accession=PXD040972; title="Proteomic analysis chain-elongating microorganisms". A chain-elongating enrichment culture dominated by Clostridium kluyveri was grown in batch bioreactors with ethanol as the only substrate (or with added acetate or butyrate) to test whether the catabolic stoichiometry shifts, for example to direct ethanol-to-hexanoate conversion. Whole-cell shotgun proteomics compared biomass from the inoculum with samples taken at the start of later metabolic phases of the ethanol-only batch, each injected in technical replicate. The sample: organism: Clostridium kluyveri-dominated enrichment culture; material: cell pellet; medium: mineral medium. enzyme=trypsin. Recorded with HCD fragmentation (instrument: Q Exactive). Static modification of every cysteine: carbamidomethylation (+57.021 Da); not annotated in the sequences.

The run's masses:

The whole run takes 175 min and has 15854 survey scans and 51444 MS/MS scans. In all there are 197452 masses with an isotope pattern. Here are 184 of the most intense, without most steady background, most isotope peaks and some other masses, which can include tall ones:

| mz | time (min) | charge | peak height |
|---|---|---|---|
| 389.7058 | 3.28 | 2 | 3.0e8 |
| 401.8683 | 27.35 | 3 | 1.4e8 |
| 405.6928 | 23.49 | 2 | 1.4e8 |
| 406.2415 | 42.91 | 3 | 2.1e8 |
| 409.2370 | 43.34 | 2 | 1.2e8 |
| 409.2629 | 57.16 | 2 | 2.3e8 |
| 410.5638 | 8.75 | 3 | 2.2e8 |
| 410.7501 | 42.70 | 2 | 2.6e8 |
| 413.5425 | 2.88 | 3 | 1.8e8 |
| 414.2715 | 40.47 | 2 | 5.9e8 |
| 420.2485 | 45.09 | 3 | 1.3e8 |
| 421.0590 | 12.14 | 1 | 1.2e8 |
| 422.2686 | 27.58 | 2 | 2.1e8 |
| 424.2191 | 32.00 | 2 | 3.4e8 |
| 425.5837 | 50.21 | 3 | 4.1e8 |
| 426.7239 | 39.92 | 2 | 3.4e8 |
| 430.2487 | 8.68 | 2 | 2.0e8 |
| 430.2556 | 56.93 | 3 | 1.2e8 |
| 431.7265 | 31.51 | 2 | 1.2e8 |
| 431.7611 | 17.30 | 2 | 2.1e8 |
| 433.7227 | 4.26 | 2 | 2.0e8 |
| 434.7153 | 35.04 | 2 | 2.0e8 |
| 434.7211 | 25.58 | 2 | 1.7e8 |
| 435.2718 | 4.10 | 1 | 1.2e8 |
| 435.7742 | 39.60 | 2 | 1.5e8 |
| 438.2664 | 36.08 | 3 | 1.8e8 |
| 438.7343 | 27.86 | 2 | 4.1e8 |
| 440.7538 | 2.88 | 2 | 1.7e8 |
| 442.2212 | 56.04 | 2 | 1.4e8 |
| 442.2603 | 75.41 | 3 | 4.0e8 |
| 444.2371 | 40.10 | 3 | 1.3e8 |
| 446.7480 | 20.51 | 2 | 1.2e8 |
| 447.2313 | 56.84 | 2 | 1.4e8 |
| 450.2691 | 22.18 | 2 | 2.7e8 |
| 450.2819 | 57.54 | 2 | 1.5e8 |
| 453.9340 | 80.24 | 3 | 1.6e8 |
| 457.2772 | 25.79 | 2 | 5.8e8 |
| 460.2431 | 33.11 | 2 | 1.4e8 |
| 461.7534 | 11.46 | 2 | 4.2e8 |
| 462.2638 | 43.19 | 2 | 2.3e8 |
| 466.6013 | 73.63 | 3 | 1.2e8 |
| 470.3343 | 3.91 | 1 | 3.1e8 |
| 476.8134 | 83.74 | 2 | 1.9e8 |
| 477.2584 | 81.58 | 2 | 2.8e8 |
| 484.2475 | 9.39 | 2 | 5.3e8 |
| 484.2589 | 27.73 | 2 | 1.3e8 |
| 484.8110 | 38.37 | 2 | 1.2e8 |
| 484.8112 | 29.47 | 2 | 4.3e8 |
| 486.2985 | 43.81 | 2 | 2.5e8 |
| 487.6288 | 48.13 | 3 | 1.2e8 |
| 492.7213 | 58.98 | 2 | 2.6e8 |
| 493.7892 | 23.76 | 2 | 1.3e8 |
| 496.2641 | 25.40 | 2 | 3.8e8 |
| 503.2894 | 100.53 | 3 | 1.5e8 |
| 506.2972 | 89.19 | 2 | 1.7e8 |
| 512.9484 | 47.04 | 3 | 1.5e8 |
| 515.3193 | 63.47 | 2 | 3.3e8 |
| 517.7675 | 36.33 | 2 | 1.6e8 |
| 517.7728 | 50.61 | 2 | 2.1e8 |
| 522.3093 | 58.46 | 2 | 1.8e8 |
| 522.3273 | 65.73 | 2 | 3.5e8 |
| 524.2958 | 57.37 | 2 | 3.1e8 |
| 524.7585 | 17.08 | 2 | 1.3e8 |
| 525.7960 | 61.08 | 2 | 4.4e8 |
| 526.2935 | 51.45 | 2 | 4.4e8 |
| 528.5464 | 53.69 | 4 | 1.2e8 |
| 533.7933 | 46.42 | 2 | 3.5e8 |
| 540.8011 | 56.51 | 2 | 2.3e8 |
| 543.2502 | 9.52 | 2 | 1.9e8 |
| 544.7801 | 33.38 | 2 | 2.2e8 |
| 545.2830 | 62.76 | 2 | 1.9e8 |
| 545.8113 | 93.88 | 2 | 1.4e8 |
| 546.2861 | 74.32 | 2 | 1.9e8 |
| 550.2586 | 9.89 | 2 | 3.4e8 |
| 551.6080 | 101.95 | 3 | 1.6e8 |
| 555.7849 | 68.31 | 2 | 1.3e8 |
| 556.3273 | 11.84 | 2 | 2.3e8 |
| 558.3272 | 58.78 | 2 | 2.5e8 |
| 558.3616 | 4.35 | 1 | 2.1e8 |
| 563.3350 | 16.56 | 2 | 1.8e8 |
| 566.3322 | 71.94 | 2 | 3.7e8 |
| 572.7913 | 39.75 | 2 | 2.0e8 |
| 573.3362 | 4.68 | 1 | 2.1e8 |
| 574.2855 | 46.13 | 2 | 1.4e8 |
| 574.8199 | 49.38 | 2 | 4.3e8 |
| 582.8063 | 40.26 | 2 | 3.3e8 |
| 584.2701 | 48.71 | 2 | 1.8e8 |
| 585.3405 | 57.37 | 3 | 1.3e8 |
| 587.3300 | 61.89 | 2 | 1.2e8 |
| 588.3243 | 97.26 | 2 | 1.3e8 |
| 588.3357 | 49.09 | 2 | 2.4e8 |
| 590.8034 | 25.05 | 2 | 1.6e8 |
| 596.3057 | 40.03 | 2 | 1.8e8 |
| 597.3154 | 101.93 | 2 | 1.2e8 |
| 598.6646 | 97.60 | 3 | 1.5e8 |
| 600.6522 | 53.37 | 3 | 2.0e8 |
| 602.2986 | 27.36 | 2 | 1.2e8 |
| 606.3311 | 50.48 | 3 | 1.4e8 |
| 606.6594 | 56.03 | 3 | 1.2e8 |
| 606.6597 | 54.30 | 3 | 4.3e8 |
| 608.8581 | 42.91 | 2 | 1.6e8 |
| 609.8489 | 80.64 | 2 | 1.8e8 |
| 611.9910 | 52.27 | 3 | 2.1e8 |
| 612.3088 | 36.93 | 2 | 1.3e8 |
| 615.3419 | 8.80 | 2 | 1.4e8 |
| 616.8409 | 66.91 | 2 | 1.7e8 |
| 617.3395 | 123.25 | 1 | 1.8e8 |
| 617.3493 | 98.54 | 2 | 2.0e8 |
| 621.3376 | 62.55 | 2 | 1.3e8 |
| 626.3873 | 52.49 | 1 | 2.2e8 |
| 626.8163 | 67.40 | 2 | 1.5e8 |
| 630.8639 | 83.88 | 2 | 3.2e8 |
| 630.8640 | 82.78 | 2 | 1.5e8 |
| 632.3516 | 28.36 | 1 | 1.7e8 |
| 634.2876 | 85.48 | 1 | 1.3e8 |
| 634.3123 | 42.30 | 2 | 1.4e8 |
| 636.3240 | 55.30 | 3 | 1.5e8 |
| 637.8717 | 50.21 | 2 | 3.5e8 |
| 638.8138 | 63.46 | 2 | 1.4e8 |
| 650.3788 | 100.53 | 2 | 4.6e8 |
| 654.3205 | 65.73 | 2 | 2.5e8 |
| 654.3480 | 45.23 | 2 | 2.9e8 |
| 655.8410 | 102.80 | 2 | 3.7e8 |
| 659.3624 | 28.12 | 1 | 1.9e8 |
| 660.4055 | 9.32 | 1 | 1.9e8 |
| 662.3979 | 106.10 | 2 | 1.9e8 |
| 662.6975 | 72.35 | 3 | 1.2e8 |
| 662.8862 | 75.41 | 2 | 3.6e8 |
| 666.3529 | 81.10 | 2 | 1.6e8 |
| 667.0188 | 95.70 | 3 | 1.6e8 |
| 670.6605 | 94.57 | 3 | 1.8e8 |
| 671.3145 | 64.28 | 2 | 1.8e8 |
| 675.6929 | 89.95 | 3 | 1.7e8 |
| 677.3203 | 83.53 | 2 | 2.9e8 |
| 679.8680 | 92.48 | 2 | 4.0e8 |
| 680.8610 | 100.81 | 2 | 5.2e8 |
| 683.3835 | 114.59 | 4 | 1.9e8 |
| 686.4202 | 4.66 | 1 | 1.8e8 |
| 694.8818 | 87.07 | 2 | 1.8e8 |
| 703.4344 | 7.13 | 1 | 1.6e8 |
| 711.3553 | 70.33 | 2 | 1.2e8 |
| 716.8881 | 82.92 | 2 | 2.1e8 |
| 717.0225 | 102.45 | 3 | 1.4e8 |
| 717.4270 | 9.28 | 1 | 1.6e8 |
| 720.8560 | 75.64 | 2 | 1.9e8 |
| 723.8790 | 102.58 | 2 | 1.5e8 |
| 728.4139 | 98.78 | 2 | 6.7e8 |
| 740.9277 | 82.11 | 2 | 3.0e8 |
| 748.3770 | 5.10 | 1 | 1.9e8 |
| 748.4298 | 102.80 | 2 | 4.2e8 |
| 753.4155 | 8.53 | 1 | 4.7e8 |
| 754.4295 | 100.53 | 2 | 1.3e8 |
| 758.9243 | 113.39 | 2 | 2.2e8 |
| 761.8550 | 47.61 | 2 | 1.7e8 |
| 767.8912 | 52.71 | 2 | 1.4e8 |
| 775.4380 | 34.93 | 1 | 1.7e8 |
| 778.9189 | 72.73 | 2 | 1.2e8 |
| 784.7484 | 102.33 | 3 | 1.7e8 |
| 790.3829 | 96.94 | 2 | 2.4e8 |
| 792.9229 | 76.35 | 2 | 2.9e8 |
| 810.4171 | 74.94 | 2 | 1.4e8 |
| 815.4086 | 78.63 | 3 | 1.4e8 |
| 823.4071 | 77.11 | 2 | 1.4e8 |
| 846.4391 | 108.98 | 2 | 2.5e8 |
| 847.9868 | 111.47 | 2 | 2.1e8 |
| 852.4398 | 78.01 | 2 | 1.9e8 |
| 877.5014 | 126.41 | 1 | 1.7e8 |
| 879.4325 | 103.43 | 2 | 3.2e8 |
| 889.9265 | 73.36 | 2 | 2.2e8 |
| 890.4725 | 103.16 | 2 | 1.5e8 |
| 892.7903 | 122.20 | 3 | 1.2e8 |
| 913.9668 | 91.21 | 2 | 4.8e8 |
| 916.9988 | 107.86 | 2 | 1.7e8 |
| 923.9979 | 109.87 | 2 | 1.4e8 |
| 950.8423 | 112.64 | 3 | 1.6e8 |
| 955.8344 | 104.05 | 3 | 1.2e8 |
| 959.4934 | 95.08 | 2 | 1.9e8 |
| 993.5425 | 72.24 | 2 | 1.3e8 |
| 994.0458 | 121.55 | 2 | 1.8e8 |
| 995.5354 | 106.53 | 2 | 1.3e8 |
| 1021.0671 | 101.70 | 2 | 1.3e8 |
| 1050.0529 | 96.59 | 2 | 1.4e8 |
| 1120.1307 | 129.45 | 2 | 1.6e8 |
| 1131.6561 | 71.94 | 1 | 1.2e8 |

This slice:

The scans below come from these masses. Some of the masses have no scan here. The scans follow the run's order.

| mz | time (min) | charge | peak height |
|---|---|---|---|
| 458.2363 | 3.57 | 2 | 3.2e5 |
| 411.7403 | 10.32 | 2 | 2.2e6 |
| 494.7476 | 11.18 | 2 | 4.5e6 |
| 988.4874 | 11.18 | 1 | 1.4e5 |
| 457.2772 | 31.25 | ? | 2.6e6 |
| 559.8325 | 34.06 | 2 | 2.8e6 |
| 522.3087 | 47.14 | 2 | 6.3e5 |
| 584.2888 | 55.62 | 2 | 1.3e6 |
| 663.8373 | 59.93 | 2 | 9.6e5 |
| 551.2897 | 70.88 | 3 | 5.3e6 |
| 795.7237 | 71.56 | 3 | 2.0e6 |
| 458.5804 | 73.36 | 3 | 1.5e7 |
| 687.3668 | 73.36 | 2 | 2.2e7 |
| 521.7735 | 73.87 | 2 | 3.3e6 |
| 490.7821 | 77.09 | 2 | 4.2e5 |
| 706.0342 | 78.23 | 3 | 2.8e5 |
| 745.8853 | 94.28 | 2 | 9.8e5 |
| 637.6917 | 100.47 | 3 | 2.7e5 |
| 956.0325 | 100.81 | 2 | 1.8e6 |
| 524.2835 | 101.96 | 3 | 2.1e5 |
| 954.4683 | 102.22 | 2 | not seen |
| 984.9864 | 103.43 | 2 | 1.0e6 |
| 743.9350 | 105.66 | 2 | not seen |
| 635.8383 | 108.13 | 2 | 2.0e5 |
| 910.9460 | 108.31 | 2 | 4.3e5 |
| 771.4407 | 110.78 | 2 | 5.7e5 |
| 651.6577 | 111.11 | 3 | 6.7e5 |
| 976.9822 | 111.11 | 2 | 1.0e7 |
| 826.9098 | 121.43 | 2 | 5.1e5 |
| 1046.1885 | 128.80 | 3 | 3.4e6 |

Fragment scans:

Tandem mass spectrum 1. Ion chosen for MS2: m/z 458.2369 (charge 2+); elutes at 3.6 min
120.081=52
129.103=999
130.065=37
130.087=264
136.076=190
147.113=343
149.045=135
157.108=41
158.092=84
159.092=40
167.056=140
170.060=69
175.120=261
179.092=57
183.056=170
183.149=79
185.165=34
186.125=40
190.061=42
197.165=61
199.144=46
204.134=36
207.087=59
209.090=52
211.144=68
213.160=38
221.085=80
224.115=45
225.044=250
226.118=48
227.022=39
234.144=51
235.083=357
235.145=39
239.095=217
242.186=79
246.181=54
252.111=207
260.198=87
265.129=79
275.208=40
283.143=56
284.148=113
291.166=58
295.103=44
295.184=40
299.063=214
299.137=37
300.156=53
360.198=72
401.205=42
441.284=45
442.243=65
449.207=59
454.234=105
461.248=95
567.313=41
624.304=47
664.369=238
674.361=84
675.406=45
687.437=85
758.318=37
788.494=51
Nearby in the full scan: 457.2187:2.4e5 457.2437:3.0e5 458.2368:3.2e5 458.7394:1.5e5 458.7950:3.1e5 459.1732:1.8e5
Top hit: NHPLYGSK, probable
Fragment annotation:
mz,ion
129.103,y1-H2O
235.083,b2-NH3
147.113,y1
130.087,y1-NH3
664.369,y6
252.111,b2
136.076,Y immonium
454.234,y4
291.166,y3
234.144,y2
224.115,a2
567.313,y5

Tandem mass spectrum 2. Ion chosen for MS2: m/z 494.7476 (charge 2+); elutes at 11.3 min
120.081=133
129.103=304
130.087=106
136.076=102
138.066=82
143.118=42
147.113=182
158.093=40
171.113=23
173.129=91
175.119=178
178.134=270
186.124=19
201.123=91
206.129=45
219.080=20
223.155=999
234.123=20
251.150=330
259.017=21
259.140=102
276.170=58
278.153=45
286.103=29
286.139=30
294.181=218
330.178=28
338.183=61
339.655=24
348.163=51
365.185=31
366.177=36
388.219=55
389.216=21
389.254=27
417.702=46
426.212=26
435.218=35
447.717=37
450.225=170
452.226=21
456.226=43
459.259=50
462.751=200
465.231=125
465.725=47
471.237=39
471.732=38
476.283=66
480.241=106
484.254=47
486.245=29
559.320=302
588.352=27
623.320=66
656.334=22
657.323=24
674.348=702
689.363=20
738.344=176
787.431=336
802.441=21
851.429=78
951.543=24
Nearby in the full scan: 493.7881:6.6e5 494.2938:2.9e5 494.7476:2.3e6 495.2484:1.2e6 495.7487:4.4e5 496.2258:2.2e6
Top hit: HIDM(+15.99)SLTR, confident
Fragment annotation:
mz,ion
223.155,a2
674.348,y6-CH4SO
787.431,y7-CH4SO
251.150,b2
559.320,y5-CH4SO
462.751,precursor-CH4SO(2+)
175.119,y1
738.344,y6
259.140,y2-NH3
851.429,y7
623.320,y5
476.283,y4
338.183,a3
276.170,y2
348.163,b3-H2O
459.259,y4-NH3
417.702,y7-NH3(2+)
158.093,y1-NH3
366.177,b3
389.254,y3

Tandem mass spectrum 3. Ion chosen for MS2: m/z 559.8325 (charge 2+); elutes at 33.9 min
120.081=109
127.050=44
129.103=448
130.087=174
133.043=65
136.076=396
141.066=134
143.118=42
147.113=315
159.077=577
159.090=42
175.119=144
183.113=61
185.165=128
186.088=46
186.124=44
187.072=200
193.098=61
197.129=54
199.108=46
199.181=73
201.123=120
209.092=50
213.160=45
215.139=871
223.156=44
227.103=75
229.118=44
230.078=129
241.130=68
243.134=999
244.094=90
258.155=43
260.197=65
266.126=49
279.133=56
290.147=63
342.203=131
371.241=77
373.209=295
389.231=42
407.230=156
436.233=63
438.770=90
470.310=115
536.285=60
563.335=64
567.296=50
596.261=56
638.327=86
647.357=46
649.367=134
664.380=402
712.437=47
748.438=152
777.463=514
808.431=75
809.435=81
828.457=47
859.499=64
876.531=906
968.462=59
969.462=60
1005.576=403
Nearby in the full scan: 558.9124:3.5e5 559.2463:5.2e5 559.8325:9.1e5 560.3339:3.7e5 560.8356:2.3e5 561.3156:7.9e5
Top hit: IEVITRPYK, confident
Fragment annotation:
mz,ion
243.134,b2
876.531,y7
215.139,a2
777.463,y6
129.103,y1-H2O
1005.576,y8
664.380,y5
136.076,Y immonium
147.113,y1
130.087,y1-NH3
407.230,y3
342.203,b3
185.165,int(VI-CO)
201.123,int(EV-CO)
470.310,int(VITR)
438.770,y7(2+)
371.241,int(ITR)
563.335,y4
859.499,y7-NH3
712.437,b6
647.357,y5-NH3
213.160,int(VI)
229.118,int(EV)
258.155,int(TR)

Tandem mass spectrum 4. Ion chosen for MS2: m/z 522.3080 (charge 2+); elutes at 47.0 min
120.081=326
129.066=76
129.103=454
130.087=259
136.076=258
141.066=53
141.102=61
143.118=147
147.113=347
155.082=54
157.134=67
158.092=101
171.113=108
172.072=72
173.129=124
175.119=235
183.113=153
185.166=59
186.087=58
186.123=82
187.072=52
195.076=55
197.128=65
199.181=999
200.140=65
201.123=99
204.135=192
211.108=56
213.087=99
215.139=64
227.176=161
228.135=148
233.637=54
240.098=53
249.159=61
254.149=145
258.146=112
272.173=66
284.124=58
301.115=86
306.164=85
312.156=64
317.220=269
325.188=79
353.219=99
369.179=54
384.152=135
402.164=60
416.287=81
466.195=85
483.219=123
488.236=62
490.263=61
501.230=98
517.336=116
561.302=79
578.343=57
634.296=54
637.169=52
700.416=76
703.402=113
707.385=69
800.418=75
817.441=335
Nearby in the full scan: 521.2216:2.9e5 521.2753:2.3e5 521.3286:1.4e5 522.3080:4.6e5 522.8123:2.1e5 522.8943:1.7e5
Top hit: LINGETVLGK, confident
Fragment annotation:
mz,ion
199.181,a2
129.103,y1-H2O
147.113,y1
817.441,y8
317.220,y3
130.087,y1-NH3
204.135,y2
227.176,b2
517.336,y5
703.402,y7
301.115,int(NGE)
186.123,y2-H2O
416.287,y4
800.418,y8-NH3
402.164,int(NGET)

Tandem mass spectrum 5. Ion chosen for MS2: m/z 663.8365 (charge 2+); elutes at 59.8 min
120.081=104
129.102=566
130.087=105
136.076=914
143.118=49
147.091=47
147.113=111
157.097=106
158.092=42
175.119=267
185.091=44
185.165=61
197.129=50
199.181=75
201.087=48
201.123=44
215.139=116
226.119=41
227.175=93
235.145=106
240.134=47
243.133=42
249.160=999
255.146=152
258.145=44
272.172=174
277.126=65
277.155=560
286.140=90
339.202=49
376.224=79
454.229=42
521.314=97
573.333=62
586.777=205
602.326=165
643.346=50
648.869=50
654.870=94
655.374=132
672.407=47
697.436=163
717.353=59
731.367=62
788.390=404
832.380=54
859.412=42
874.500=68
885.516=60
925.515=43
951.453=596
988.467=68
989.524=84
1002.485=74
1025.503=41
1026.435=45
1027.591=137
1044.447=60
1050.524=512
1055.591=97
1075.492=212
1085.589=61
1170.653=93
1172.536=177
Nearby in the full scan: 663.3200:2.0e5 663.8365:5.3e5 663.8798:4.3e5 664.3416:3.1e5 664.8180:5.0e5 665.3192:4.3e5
Top hit: YIVYGEGQIRE, confident
Fragment annotation:
mz,ion
249.160,a2
136.076,Y immonium
951.453,y8
277.155,b2
1050.524,y9
788.390,y7
602.326,y5
376.224,b3
731.367,y6

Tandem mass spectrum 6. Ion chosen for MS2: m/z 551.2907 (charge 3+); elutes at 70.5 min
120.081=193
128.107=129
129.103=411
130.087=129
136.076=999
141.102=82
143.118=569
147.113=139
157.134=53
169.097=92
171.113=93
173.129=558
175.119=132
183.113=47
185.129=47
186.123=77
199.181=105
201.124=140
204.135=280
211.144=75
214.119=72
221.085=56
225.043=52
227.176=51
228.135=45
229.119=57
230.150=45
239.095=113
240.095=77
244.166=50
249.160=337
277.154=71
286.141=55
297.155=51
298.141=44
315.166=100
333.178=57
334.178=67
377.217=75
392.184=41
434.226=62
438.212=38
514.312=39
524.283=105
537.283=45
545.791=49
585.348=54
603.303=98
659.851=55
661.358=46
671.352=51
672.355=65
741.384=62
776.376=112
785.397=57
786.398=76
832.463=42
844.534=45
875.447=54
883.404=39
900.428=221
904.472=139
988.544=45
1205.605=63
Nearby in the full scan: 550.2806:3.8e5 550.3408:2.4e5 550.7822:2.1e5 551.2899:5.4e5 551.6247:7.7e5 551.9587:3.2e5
Top hit: GLYIDSVKDNLTEGK, likely
Fragment annotation:
mz,ion
136.076,Y immonium
143.118,a2
129.103,y1-H2O
249.160,int(LY-CO)
204.135,y2
201.124,int(ID-CO)
904.472,y8
147.113,y1
130.087,y1-NH3
776.376,y7
315.166,y3-H2O
603.303,y11(2+)
171.113,b2
186.123,y2-H2O
277.154,int(LY)
334.178,b3
1205.605,y11
741.384,y13(2+)
434.226,y4
229.119,int(ID)
333.178,y3
659.851,y12(2+)
545.791,y10(2+)
661.358,y6
228.135,int(NL)
537.283,y10-NH3(2+)
392.184,int(YID)

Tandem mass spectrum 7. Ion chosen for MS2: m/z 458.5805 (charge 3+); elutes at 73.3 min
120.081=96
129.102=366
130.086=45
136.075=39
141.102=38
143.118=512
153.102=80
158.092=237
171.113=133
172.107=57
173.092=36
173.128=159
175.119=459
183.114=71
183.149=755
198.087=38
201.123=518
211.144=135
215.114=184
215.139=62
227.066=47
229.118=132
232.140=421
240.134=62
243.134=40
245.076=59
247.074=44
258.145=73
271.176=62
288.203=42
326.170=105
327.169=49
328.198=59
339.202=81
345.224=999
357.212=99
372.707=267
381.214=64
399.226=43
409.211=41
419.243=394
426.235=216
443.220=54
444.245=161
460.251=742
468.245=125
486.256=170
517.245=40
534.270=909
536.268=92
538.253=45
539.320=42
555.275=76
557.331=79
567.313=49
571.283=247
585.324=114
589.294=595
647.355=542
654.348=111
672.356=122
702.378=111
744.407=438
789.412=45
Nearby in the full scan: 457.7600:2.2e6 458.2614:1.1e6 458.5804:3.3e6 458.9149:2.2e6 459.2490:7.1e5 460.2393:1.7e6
Top hit: DLKEVSLEDLGR, confident
Fragment annotation:
mz,ion
345.224,y3
460.251,y4
589.294,y5
201.123,a2
175.119,y1
232.140,y2
571.283,y5-H2O
158.092,y1-NH3
215.114,y2-NH3
486.256,b4
444.245,int(KEVS)
229.118,b2
468.245,b4-H2O
672.356,b6
585.324,b5
654.348,b6-H2O
702.378,y6
357.212,b3
339.202,b3-H2O
557.331,a5
258.145,int(KE)
240.134,int(KE-H2O)
215.139,int(LE-CO)
328.198,y3-NH3
245.076,int(ED)
443.220,y4-NH3
567.313,b5-H2O
227.066,int(ED-H2O)
789.412,y7
243.134,int(LE)
Probable second peptide in the scan: GIPIDMLR, 2+, precursor 457.76. Ions: b2 171.113, y2 288.203, y3 419.243, y4 534.270, y5 647.355, y6 744.407

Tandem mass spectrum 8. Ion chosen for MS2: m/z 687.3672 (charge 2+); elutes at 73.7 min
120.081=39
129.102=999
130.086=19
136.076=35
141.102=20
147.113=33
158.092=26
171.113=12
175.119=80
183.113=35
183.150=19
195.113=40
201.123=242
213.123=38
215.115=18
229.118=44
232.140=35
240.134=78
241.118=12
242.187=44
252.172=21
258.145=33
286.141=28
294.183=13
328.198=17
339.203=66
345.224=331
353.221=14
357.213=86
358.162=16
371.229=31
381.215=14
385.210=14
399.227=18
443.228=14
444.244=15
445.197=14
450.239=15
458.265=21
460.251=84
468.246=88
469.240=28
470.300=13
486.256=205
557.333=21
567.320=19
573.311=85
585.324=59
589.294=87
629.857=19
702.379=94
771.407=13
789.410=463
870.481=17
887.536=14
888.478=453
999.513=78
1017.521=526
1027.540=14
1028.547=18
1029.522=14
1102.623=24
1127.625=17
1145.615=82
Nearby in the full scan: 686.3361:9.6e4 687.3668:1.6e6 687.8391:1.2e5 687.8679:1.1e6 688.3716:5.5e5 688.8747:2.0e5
The same neutral mass as scan 7, at another charge and at about the same time. Recurring here: that scan's b5, y1, y2, y3, y4, y5, y6 and y7.
Top hit: DLKEVSLEDLGR, confident
Fragment annotation:
mz,ion
1017.521,y9
789.410,y7
888.478,y8
345.224,y3
201.123,a2
486.256,b4
702.379,y6
468.246,b4-H2O
589.294,y5
357.213,b3
573.311,y10(2+)
460.251,y4
1145.615,y10
175.119,y1
999.513,y9-H2O
240.134,int(KE-H2O)
339.203,b3-H2O
585.324,b5
229.118,b2
242.187,int(LK)
232.140,y2
258.145,int(KE)
371.229,int(LKE)
286.141,int(DLG)
158.092,y1-NH3
557.333,a5
629.857,y11(2+)
215.115,y2-NH3
328.198,y3-NH3
358.162,int(LED)
444.244,int(KEVS)
443.228,y4-NH3
353.221,int(LKE-H2O)
470.300,int(LKEV)
171.113,int(LG)

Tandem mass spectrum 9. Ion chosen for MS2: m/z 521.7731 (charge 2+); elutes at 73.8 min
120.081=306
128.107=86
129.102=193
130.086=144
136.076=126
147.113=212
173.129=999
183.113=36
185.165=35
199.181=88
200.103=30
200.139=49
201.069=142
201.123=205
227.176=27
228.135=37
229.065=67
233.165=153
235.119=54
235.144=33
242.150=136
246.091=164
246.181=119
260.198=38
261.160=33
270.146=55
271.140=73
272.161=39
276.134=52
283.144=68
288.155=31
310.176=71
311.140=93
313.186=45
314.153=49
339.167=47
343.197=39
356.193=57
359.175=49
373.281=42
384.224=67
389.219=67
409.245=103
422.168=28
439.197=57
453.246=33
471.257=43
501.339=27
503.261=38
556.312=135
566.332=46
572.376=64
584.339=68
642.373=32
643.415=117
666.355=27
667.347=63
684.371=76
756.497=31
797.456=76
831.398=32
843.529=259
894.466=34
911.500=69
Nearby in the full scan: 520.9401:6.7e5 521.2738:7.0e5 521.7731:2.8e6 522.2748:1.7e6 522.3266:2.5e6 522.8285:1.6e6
Top hit: MNLQFYVK, confident
Fragment annotation:
mz,ion
120.081,F immonium
147.113,y1
129.102,y1-H2O
246.091,b2
130.086,y1-NH3
556.312,y4
136.076,Y immonium
246.181,y2
409.245,y3
684.371,y5
797.456,y6
911.500,y7
389.219,int(LQF)
229.065,b2-NH3
667.347,y5-NH3
356.193,int(NLQ)
439.197,int(QFY)
270.146,y4-NH3(2+)
359.175,b3
503.261,int(NLQF)
894.466,y7-NH3

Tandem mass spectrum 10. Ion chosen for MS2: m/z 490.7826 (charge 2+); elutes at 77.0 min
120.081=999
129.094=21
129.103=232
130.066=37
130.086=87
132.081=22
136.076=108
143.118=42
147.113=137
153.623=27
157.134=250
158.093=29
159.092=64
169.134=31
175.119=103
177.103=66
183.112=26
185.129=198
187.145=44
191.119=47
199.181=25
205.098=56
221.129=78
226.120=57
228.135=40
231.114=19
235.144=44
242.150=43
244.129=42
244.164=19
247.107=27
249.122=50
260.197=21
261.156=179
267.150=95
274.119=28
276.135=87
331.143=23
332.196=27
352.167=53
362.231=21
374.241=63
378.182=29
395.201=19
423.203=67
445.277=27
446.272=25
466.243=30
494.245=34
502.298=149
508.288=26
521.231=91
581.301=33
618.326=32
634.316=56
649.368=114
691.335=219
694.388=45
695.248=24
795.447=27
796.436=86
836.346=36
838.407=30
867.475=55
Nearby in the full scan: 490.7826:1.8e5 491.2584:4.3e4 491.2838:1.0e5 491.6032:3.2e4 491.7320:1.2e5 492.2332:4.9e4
Top hit: IAFFGAINK, confident
Fragment annotation:
mz,ion
120.081,F immonium
157.134,a2
129.103,y1-H2O
185.129,b2
261.156,y2
502.298,y5
147.113,y1
649.368,y6
276.135,int(FGA)
130.086,y1-NH3
796.436,y7
423.203,int(AFFG)
177.103,int(FG-CO)
374.241,y3
205.098,int(FG)
867.475,y8
352.167,int(FFG)
242.150,int(GAI)
244.129,y2-NH3
228.135,int(IN)
332.196,b3
445.277,y4

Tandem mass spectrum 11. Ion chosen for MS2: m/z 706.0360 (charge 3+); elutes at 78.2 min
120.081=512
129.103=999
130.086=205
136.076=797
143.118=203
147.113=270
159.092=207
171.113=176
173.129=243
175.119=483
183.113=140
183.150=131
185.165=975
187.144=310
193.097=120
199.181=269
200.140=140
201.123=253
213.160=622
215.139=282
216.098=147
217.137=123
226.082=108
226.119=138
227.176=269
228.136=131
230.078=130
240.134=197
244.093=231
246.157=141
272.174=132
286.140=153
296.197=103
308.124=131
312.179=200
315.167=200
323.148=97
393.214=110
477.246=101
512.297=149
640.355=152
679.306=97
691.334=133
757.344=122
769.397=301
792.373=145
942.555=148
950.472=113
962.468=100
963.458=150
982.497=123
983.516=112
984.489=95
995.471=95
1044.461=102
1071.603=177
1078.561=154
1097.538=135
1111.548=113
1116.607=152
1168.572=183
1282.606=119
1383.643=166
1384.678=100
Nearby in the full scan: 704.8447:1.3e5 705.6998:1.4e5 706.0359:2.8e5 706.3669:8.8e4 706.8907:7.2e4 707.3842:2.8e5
Top hit: VLLSGYVTNGENVEQTVHR as its M+1 isotope, confident
Fragment annotation:
mz,ion
185.165,a2
136.076,Y immonium
213.160,b2
175.119,y1
769.397,y6
312.179,y2
315.167,int(VTN)
1168.572,y10
1383.643,y12
640.355,y5
512.297,y4
308.124,int(SGY)
982.497,y8
1282.606,y11
1111.548,y9
962.468,b18-NH3(2+)

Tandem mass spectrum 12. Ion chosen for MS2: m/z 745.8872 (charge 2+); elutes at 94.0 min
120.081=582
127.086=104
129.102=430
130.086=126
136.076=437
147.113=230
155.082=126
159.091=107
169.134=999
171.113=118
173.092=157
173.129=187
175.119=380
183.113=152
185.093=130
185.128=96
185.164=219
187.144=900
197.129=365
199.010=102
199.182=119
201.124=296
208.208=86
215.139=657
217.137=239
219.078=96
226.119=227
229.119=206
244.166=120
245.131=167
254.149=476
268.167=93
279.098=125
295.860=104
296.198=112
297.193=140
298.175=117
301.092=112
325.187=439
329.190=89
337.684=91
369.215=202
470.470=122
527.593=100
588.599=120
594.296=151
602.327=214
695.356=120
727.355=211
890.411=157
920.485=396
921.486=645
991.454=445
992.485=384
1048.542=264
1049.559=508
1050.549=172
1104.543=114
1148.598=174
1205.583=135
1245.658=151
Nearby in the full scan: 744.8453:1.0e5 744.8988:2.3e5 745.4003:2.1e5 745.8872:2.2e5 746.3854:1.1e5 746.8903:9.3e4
Top hit: TLATITYQNYFR, confident
Fragment annotation:
mz,ion
187.144,a2
215.139,b2
120.081,F immonium
991.454,y7
136.076,Y immonium
175.119,y1
197.129,b2-H2O
727.355,y5
369.215,b4-H2O
890.411,y6
594.296,y9-H2O(2+)
1205.583,y9
695.356,y11(2+)
1104.543,y8
268.167,b3-H2O

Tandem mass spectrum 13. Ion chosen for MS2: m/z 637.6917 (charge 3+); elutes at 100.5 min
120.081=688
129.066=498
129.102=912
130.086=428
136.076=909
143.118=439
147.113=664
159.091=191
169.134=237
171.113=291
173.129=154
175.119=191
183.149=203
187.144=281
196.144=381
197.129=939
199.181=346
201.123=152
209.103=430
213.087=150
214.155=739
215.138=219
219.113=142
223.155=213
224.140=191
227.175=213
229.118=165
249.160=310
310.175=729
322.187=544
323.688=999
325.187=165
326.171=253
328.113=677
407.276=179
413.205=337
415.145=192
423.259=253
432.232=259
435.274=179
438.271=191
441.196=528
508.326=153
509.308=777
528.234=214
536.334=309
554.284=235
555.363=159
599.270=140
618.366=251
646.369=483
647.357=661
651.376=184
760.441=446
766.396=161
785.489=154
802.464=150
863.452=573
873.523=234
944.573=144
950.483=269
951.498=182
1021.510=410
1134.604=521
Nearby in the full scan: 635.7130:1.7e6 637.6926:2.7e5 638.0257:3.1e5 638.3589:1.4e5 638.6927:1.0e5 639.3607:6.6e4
Top hit: QITIAHIIASPDDIIYK, confident
Fragment annotation:
mz,ion
323.688,b6-H2O(2+)
197.129,int(IT-H2O)
129.102,y1-H2O
136.076,Y immonium
509.308,b5-H2O
214.155,a2
310.175,y2
328.113,int(PDD)
147.113,y1
647.357,b6-NH3
863.452,y7
322.187,int(IAH)
441.196,int(PDDI)
1134.604,y10
646.369,b6-H2O
760.441,b7-NH3
209.103,int(AH)
130.086,y1-NH3
1021.510,y9
199.181,int(II-CO)
187.144,int(IT-CO)
950.483,y8
432.232,y7(2+)
423.259,y3
326.171,b3-NH3
554.284,int(PDDII)
873.523,b8-NH3
215.138,int(IT)
227.175,int(II)
415.145,int(SPDD)
224.140,b2-H2O
438.271,b4-H2O
651.376,y5
435.274,int(IAHI)
229.118,int(DI)
325.187,b3-H2O
766.396,y6
201.123,int(DI-CO)
213.087,int(PD)

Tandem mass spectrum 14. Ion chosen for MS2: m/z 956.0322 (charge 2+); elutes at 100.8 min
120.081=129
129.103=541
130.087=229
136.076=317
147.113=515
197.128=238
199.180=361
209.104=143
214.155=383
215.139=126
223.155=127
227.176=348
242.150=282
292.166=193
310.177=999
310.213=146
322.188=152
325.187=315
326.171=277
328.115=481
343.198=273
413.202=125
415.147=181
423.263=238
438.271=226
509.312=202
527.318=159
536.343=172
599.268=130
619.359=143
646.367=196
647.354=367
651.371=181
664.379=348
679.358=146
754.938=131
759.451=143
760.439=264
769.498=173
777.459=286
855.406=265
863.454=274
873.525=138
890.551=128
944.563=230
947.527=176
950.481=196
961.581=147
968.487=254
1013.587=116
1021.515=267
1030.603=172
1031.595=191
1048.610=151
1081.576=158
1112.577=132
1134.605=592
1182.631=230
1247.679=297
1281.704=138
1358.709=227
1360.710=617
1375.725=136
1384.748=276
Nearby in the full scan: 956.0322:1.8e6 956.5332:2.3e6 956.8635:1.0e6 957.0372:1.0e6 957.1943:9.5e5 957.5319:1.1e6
The same neutral mass as scan 13, at another charge and at about the same time. Shared peaks include that scan's y1, y2, y3, y5, y7, y8, y9 and y10.
Top hit: QITIAHIIASPDDIIYK, confident
Fragment annotation:
mz,ion
310.177,y2
1134.605,y10
129.103,y1-H2O
147.113,y1
328.115,int(PDD)
214.155,a2
647.354,b6-NH3
199.180,int(II-CO)
227.176,int(II)
664.379,b6
136.076,Y immonium
325.187,b3-H2O
1247.679,y11
777.459,b7
242.150,b2
326.171,b3-NH3
1384.748,y12
863.454,y7
343.198,b3
1021.515,y9
760.439,b7-NH3
197.128,int(IT-H2O)
423.263,y3
944.563,b9-NH3
130.087,y1-NH3
1358.709,b13-NH3
438.271,b4-H2O
509.312,b5-H2O
646.367,b6-H2O
950.481,y8
292.166,y2-H2O
1031.595,b10-NH3
415.147,int(SPDD)
651.371,y5
947.527,precursor-NH3(2+)
536.343,y4
1030.603,b10-H2O
527.318,b5
322.188,int(IAH)
1048.610,b10
961.581,b9
679.358,b13-H2O(2+)
209.104,int(AH)
759.451,b7-H2O
873.525,b8-NH3
1375.725,b13
890.551,b8
215.139,int(IT)

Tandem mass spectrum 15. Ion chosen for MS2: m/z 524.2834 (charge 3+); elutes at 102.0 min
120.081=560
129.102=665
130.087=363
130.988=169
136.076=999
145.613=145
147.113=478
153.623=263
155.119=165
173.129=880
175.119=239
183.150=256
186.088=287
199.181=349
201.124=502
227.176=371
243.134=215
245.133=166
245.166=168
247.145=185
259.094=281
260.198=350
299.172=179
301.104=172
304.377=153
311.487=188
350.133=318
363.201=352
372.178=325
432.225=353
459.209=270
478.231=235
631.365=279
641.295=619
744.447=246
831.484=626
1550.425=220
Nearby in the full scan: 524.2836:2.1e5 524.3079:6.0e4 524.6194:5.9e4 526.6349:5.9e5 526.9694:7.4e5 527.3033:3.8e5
Top hit: KYADYVSLEELLK, confident
Fragment annotation:
mz,ion
136.076,Y immonium
129.102,y1-H2O
831.484,y7
641.295,b5
147.113,y1
130.087,y1-NH3
363.201,b3
260.198,y2
372.178,int(LEE)
350.133,int(YAD)
631.365,y5
459.209,int(SLEE)
744.447,y6
478.231,b4

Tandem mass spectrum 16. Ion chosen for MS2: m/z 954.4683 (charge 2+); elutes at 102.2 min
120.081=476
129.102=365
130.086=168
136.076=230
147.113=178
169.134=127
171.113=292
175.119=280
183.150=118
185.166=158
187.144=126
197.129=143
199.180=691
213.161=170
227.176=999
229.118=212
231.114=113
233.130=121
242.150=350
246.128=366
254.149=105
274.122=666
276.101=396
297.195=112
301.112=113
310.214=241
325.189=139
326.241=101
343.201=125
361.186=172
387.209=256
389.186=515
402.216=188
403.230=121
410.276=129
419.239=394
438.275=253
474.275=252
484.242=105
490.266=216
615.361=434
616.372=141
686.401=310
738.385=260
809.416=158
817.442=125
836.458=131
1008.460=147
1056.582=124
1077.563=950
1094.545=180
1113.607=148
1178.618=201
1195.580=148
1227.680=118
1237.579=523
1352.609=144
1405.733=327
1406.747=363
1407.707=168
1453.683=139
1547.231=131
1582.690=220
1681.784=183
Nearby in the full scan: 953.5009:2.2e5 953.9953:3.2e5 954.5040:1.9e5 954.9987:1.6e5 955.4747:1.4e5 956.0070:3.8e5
Top hit: ILVETDCPYMAPVPFR, probable
Fragment annotation:
mz,ion
227.176,b2
1077.563,y9
199.180,a2
1237.579,y10
120.081,F immonium
615.361,y5
419.239,y3
686.401,y6
175.119,y1
136.076,Y immonium
1582.690,y13
402.216,y3-NH3
1681.784,y14
1352.609,y11
1453.683,y12
817.442,y7
326.241,b3

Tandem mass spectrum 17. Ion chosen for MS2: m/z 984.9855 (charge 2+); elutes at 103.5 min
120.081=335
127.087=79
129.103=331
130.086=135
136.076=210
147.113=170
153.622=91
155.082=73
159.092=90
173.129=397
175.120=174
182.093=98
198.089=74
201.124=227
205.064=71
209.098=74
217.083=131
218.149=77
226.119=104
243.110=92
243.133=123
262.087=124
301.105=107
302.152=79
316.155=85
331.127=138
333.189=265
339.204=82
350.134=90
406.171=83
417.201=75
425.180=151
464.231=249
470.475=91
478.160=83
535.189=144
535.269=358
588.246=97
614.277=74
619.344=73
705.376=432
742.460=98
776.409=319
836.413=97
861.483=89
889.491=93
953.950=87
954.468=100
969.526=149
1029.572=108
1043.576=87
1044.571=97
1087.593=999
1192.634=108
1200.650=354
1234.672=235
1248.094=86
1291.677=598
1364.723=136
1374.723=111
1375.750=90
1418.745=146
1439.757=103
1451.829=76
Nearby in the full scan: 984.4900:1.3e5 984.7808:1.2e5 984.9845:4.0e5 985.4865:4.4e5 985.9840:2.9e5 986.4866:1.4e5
Top hit: SIDTNM(+15.99)GFTPLAGLAMGTR, probable
Fragment annotation:
mz,ion
1087.593,y11
1291.677,y13
705.376,y7
173.129,a2
535.269,y5
120.081,F immonium
776.409,y8
333.189,y3
464.231,y4
1234.672,y12
201.124,b2
175.120,y1
969.526,y10-NH3
331.127,int(DTN)
217.083,int(DT)
262.087,int(NM(+15.99))
1374.723,y14-CH4SO
889.491,y9
316.155,b3
478.160,int(DTNM(+15.99))
339.204,int(PLAG)
417.201,b4
614.277,b6-CH4SO
205.064,int(M(+15.99)G)

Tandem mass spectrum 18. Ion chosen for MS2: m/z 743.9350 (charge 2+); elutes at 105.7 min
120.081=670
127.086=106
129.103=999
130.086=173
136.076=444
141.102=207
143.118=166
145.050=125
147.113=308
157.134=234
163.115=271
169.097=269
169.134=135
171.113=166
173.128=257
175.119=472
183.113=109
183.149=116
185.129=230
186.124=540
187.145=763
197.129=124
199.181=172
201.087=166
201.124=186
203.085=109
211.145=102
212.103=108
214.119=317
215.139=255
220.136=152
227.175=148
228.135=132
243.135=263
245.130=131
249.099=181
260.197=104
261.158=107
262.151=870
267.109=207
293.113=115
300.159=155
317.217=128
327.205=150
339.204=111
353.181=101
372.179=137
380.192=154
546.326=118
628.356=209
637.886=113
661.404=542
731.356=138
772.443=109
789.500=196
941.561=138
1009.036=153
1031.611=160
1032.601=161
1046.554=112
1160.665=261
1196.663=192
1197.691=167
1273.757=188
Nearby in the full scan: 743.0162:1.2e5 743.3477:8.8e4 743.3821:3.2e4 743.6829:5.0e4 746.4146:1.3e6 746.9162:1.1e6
Top hit: NVLEELKPYLLR, probable
Fragment annotation:
mz,ion
661.404,y5
186.124,a2
175.119,y1
136.076,Y immonium
214.119,b2
1160.665,y9
789.500,y6
1273.757,y10
1031.611,y8
327.205,b3
372.179,int(LEE)

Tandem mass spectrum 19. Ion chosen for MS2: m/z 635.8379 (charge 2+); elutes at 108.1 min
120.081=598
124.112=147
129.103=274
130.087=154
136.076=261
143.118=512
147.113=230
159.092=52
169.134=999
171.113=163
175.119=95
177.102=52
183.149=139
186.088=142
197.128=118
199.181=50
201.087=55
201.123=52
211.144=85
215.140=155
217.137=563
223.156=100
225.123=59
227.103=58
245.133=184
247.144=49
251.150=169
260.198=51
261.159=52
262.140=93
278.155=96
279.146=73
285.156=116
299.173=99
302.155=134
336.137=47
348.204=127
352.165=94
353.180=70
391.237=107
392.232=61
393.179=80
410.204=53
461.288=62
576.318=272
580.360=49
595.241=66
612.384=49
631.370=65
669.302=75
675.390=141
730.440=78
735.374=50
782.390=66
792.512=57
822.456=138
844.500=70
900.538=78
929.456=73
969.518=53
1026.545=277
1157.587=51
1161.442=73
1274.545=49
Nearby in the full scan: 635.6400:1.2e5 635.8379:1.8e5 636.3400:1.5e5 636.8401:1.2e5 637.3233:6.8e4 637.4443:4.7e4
Top hit: LMGFFVGQIMK, confident
Fragment annotation:
mz,ion
120.081,F immonium
217.137,a2
1026.545,y9
129.103,y1-H2O
576.318,y5
147.113,y1
245.133,b2
130.087,y1-NH3
675.390,y6
822.456,y7
302.155,b3
285.156,int(VGQ)
391.237,y3
299.173,int(GQI)
278.155,y2
352.165,int(GFF)
969.518,y8
1157.587,y10
336.137,int(MGF)

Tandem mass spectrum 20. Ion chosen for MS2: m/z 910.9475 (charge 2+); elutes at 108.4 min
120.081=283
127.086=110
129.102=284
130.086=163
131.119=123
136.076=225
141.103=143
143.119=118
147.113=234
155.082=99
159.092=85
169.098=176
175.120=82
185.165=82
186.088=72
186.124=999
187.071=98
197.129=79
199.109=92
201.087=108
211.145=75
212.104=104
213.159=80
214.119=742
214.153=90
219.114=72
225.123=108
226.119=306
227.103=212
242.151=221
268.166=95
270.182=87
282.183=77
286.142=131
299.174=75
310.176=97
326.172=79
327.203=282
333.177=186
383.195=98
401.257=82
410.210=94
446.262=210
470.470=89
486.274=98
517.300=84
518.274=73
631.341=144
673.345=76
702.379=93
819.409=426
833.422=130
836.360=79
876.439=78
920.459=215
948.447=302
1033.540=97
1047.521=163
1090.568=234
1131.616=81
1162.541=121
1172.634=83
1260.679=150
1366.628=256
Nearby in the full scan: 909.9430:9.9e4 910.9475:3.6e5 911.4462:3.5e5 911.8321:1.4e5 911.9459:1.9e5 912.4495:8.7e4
Top hit: NVLQGFDVDMANAIGEK, confident
Fragment annotation:
mz,ion
186.124,a2
214.119,b2
948.447,y9
129.102,y1-H2O
120.081,F immonium
327.203,b3
1366.628,y13
147.113,y1
242.151,int(LQ)
446.262,y4
333.177,y3
130.086,y1-NH3
1047.521,y10
631.341,y6
833.422,y8
1162.541,y11
187.071,int(GE)
310.176,b3-NH3
702.379,y7
214.153,int(LQ-CO)
517.300,y5
185.165,int(VL-CO)
213.159,int(VL)
299.174,int(LQG)
186.088,int(QG)

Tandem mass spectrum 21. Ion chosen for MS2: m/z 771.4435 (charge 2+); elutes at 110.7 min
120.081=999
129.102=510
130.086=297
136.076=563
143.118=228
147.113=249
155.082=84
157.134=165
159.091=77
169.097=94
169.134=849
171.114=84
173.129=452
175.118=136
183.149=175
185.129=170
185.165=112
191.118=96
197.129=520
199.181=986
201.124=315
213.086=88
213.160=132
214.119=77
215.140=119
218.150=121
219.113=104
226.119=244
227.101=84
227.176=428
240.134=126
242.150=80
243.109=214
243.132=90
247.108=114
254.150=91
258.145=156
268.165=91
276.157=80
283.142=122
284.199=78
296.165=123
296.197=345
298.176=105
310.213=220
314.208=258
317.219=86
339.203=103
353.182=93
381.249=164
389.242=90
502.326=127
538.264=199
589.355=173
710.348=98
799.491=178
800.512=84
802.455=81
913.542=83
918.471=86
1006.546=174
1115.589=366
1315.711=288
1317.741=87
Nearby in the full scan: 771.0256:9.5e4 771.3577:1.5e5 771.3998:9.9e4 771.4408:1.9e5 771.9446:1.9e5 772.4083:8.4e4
Top hit: IISISDNPLSLIEK, confident
Fragment annotation:
mz,ion
199.181,a2
129.102,y1-H2O
227.176,b2
1115.589,y10
296.197,b3-H2O
130.086,y1-NH3
1315.711,y12
314.208,b3
147.113,y1
799.491,y7
589.355,y5
258.145,y2-H2O
502.326,y4
298.176,int(PLS)
389.242,y3
913.542,y8
276.157,y2

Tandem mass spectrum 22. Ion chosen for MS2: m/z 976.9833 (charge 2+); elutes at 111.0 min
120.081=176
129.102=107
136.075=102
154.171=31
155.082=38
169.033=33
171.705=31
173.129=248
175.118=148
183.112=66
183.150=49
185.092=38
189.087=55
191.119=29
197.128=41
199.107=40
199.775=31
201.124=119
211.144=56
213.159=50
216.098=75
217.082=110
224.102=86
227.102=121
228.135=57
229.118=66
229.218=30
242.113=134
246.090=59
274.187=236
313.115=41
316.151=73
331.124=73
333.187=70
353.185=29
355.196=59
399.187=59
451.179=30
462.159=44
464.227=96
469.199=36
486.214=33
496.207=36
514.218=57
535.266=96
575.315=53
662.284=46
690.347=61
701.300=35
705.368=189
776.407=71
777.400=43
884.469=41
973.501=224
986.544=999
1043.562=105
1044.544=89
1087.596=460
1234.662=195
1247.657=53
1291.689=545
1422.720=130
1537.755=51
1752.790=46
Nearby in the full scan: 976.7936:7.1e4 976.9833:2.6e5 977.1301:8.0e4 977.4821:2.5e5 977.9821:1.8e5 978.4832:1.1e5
Relative to scan 17, this peptide measures about 16.00 Da lighter. The peaks in common include scan 17's y3, y4, y5, y7, y8, y11, y12 and y13.
Top hit: SIDTNMGFTPLAGLAMGTR, confident
Fragment annotation:
mz,ion
986.544,y10
1291.689,y13
1087.596,y11
173.129,a2
1234.662,y12
705.368,y7
120.081,F immonium
175.118,y1
1422.720,y14
201.124,b2
217.082,int(DT)
464.227,y4
535.266,y5
216.098,int(TN)
316.151,b3
331.124,int(DTN)
776.407,y8
333.187,y3
229.118,int(ID)
183.112,b2-H2O
246.090,int(NM)
399.187,b4-H2O
514.218,b5-NH3
211.144,int(PL)
189.087,int(DT-CO)
183.150,int(PL-CO)
662.284,b6
313.115,int(DTN-H2O)
199.107,int(TP)
701.300,b7-H2O

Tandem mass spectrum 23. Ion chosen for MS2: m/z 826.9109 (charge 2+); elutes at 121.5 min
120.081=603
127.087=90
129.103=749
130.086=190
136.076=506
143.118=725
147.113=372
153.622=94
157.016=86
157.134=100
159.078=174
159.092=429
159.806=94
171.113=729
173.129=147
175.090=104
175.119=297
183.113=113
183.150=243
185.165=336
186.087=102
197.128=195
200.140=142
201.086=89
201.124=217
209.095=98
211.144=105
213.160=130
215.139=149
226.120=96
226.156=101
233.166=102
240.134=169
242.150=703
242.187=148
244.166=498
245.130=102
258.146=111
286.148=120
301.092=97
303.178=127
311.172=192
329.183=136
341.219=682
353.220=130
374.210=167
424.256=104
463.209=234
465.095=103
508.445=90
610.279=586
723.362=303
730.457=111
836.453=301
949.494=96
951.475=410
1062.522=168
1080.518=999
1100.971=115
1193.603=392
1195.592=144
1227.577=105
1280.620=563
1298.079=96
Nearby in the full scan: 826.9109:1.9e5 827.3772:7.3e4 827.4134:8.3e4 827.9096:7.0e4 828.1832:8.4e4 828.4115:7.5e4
Top hit: GLAMSIEDLIFCQR, confident
Fragment annotation:
mz,ion
1080.518,y8
171.113,b2
143.118,a2
242.150,b3
120.081,F immonium
610.279,y4
951.475,y7
1193.603,y9
723.362,y5
836.453,y6
175.119,y1
463.209,y3
201.124,int(SI)
173.129,int(SI-CO)
303.178,y2
286.148,y2-NH3
183.113,int(SI-H2O)

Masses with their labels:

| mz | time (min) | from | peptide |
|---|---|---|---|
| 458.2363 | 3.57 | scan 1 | NHPLYGSK |
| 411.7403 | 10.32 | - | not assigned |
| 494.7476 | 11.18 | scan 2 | HIDM(+15.99)SLTR |
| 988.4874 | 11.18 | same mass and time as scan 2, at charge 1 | HIDM(+15.99)SLTR |
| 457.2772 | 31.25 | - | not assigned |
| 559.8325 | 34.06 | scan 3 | IEVITRPYK |
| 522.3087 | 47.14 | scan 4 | LINGETVLGK |
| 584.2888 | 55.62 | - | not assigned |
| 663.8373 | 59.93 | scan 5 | YIVYGEGQIRE |
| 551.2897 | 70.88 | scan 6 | GLYIDSVKDNLTEGK (uncertain) |
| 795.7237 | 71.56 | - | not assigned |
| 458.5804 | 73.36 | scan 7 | DLKEVSLEDLGR |
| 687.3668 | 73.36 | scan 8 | DLKEVSLEDLGR |
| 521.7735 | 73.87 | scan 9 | MNLQFYVK |
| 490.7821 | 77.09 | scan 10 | IAFFGAINK |
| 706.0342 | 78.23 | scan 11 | VLLSGYVTNGENVEQTVHR as its M+1 isotope |
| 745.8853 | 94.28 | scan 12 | TLATITYQNYFR |
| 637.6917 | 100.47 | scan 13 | QITIAHIIASPDDIIYK |
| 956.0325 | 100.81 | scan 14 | QITIAHIIASPDDIIYK |
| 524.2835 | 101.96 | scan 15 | KYADYVSLEELLK |
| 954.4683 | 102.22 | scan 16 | ILVETDCPYMAPVPFR |
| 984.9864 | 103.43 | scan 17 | SIDTNM(+15.99)GFTPLAGLAMGTR |
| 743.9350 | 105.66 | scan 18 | NVLEELKPYLLR |
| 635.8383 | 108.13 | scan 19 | LMGFFVGQIMK |
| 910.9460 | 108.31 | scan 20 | NVLQGFDVDMANAIGEK |
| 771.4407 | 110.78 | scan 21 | IISISDNPLSLIEK |
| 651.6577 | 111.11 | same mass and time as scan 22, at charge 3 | SIDTNMGFTPLAGLAMGTR |
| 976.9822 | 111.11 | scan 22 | SIDTNMGFTPLAGLAMGTR |
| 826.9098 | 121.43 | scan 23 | GLAMSIEDLIFCQR |
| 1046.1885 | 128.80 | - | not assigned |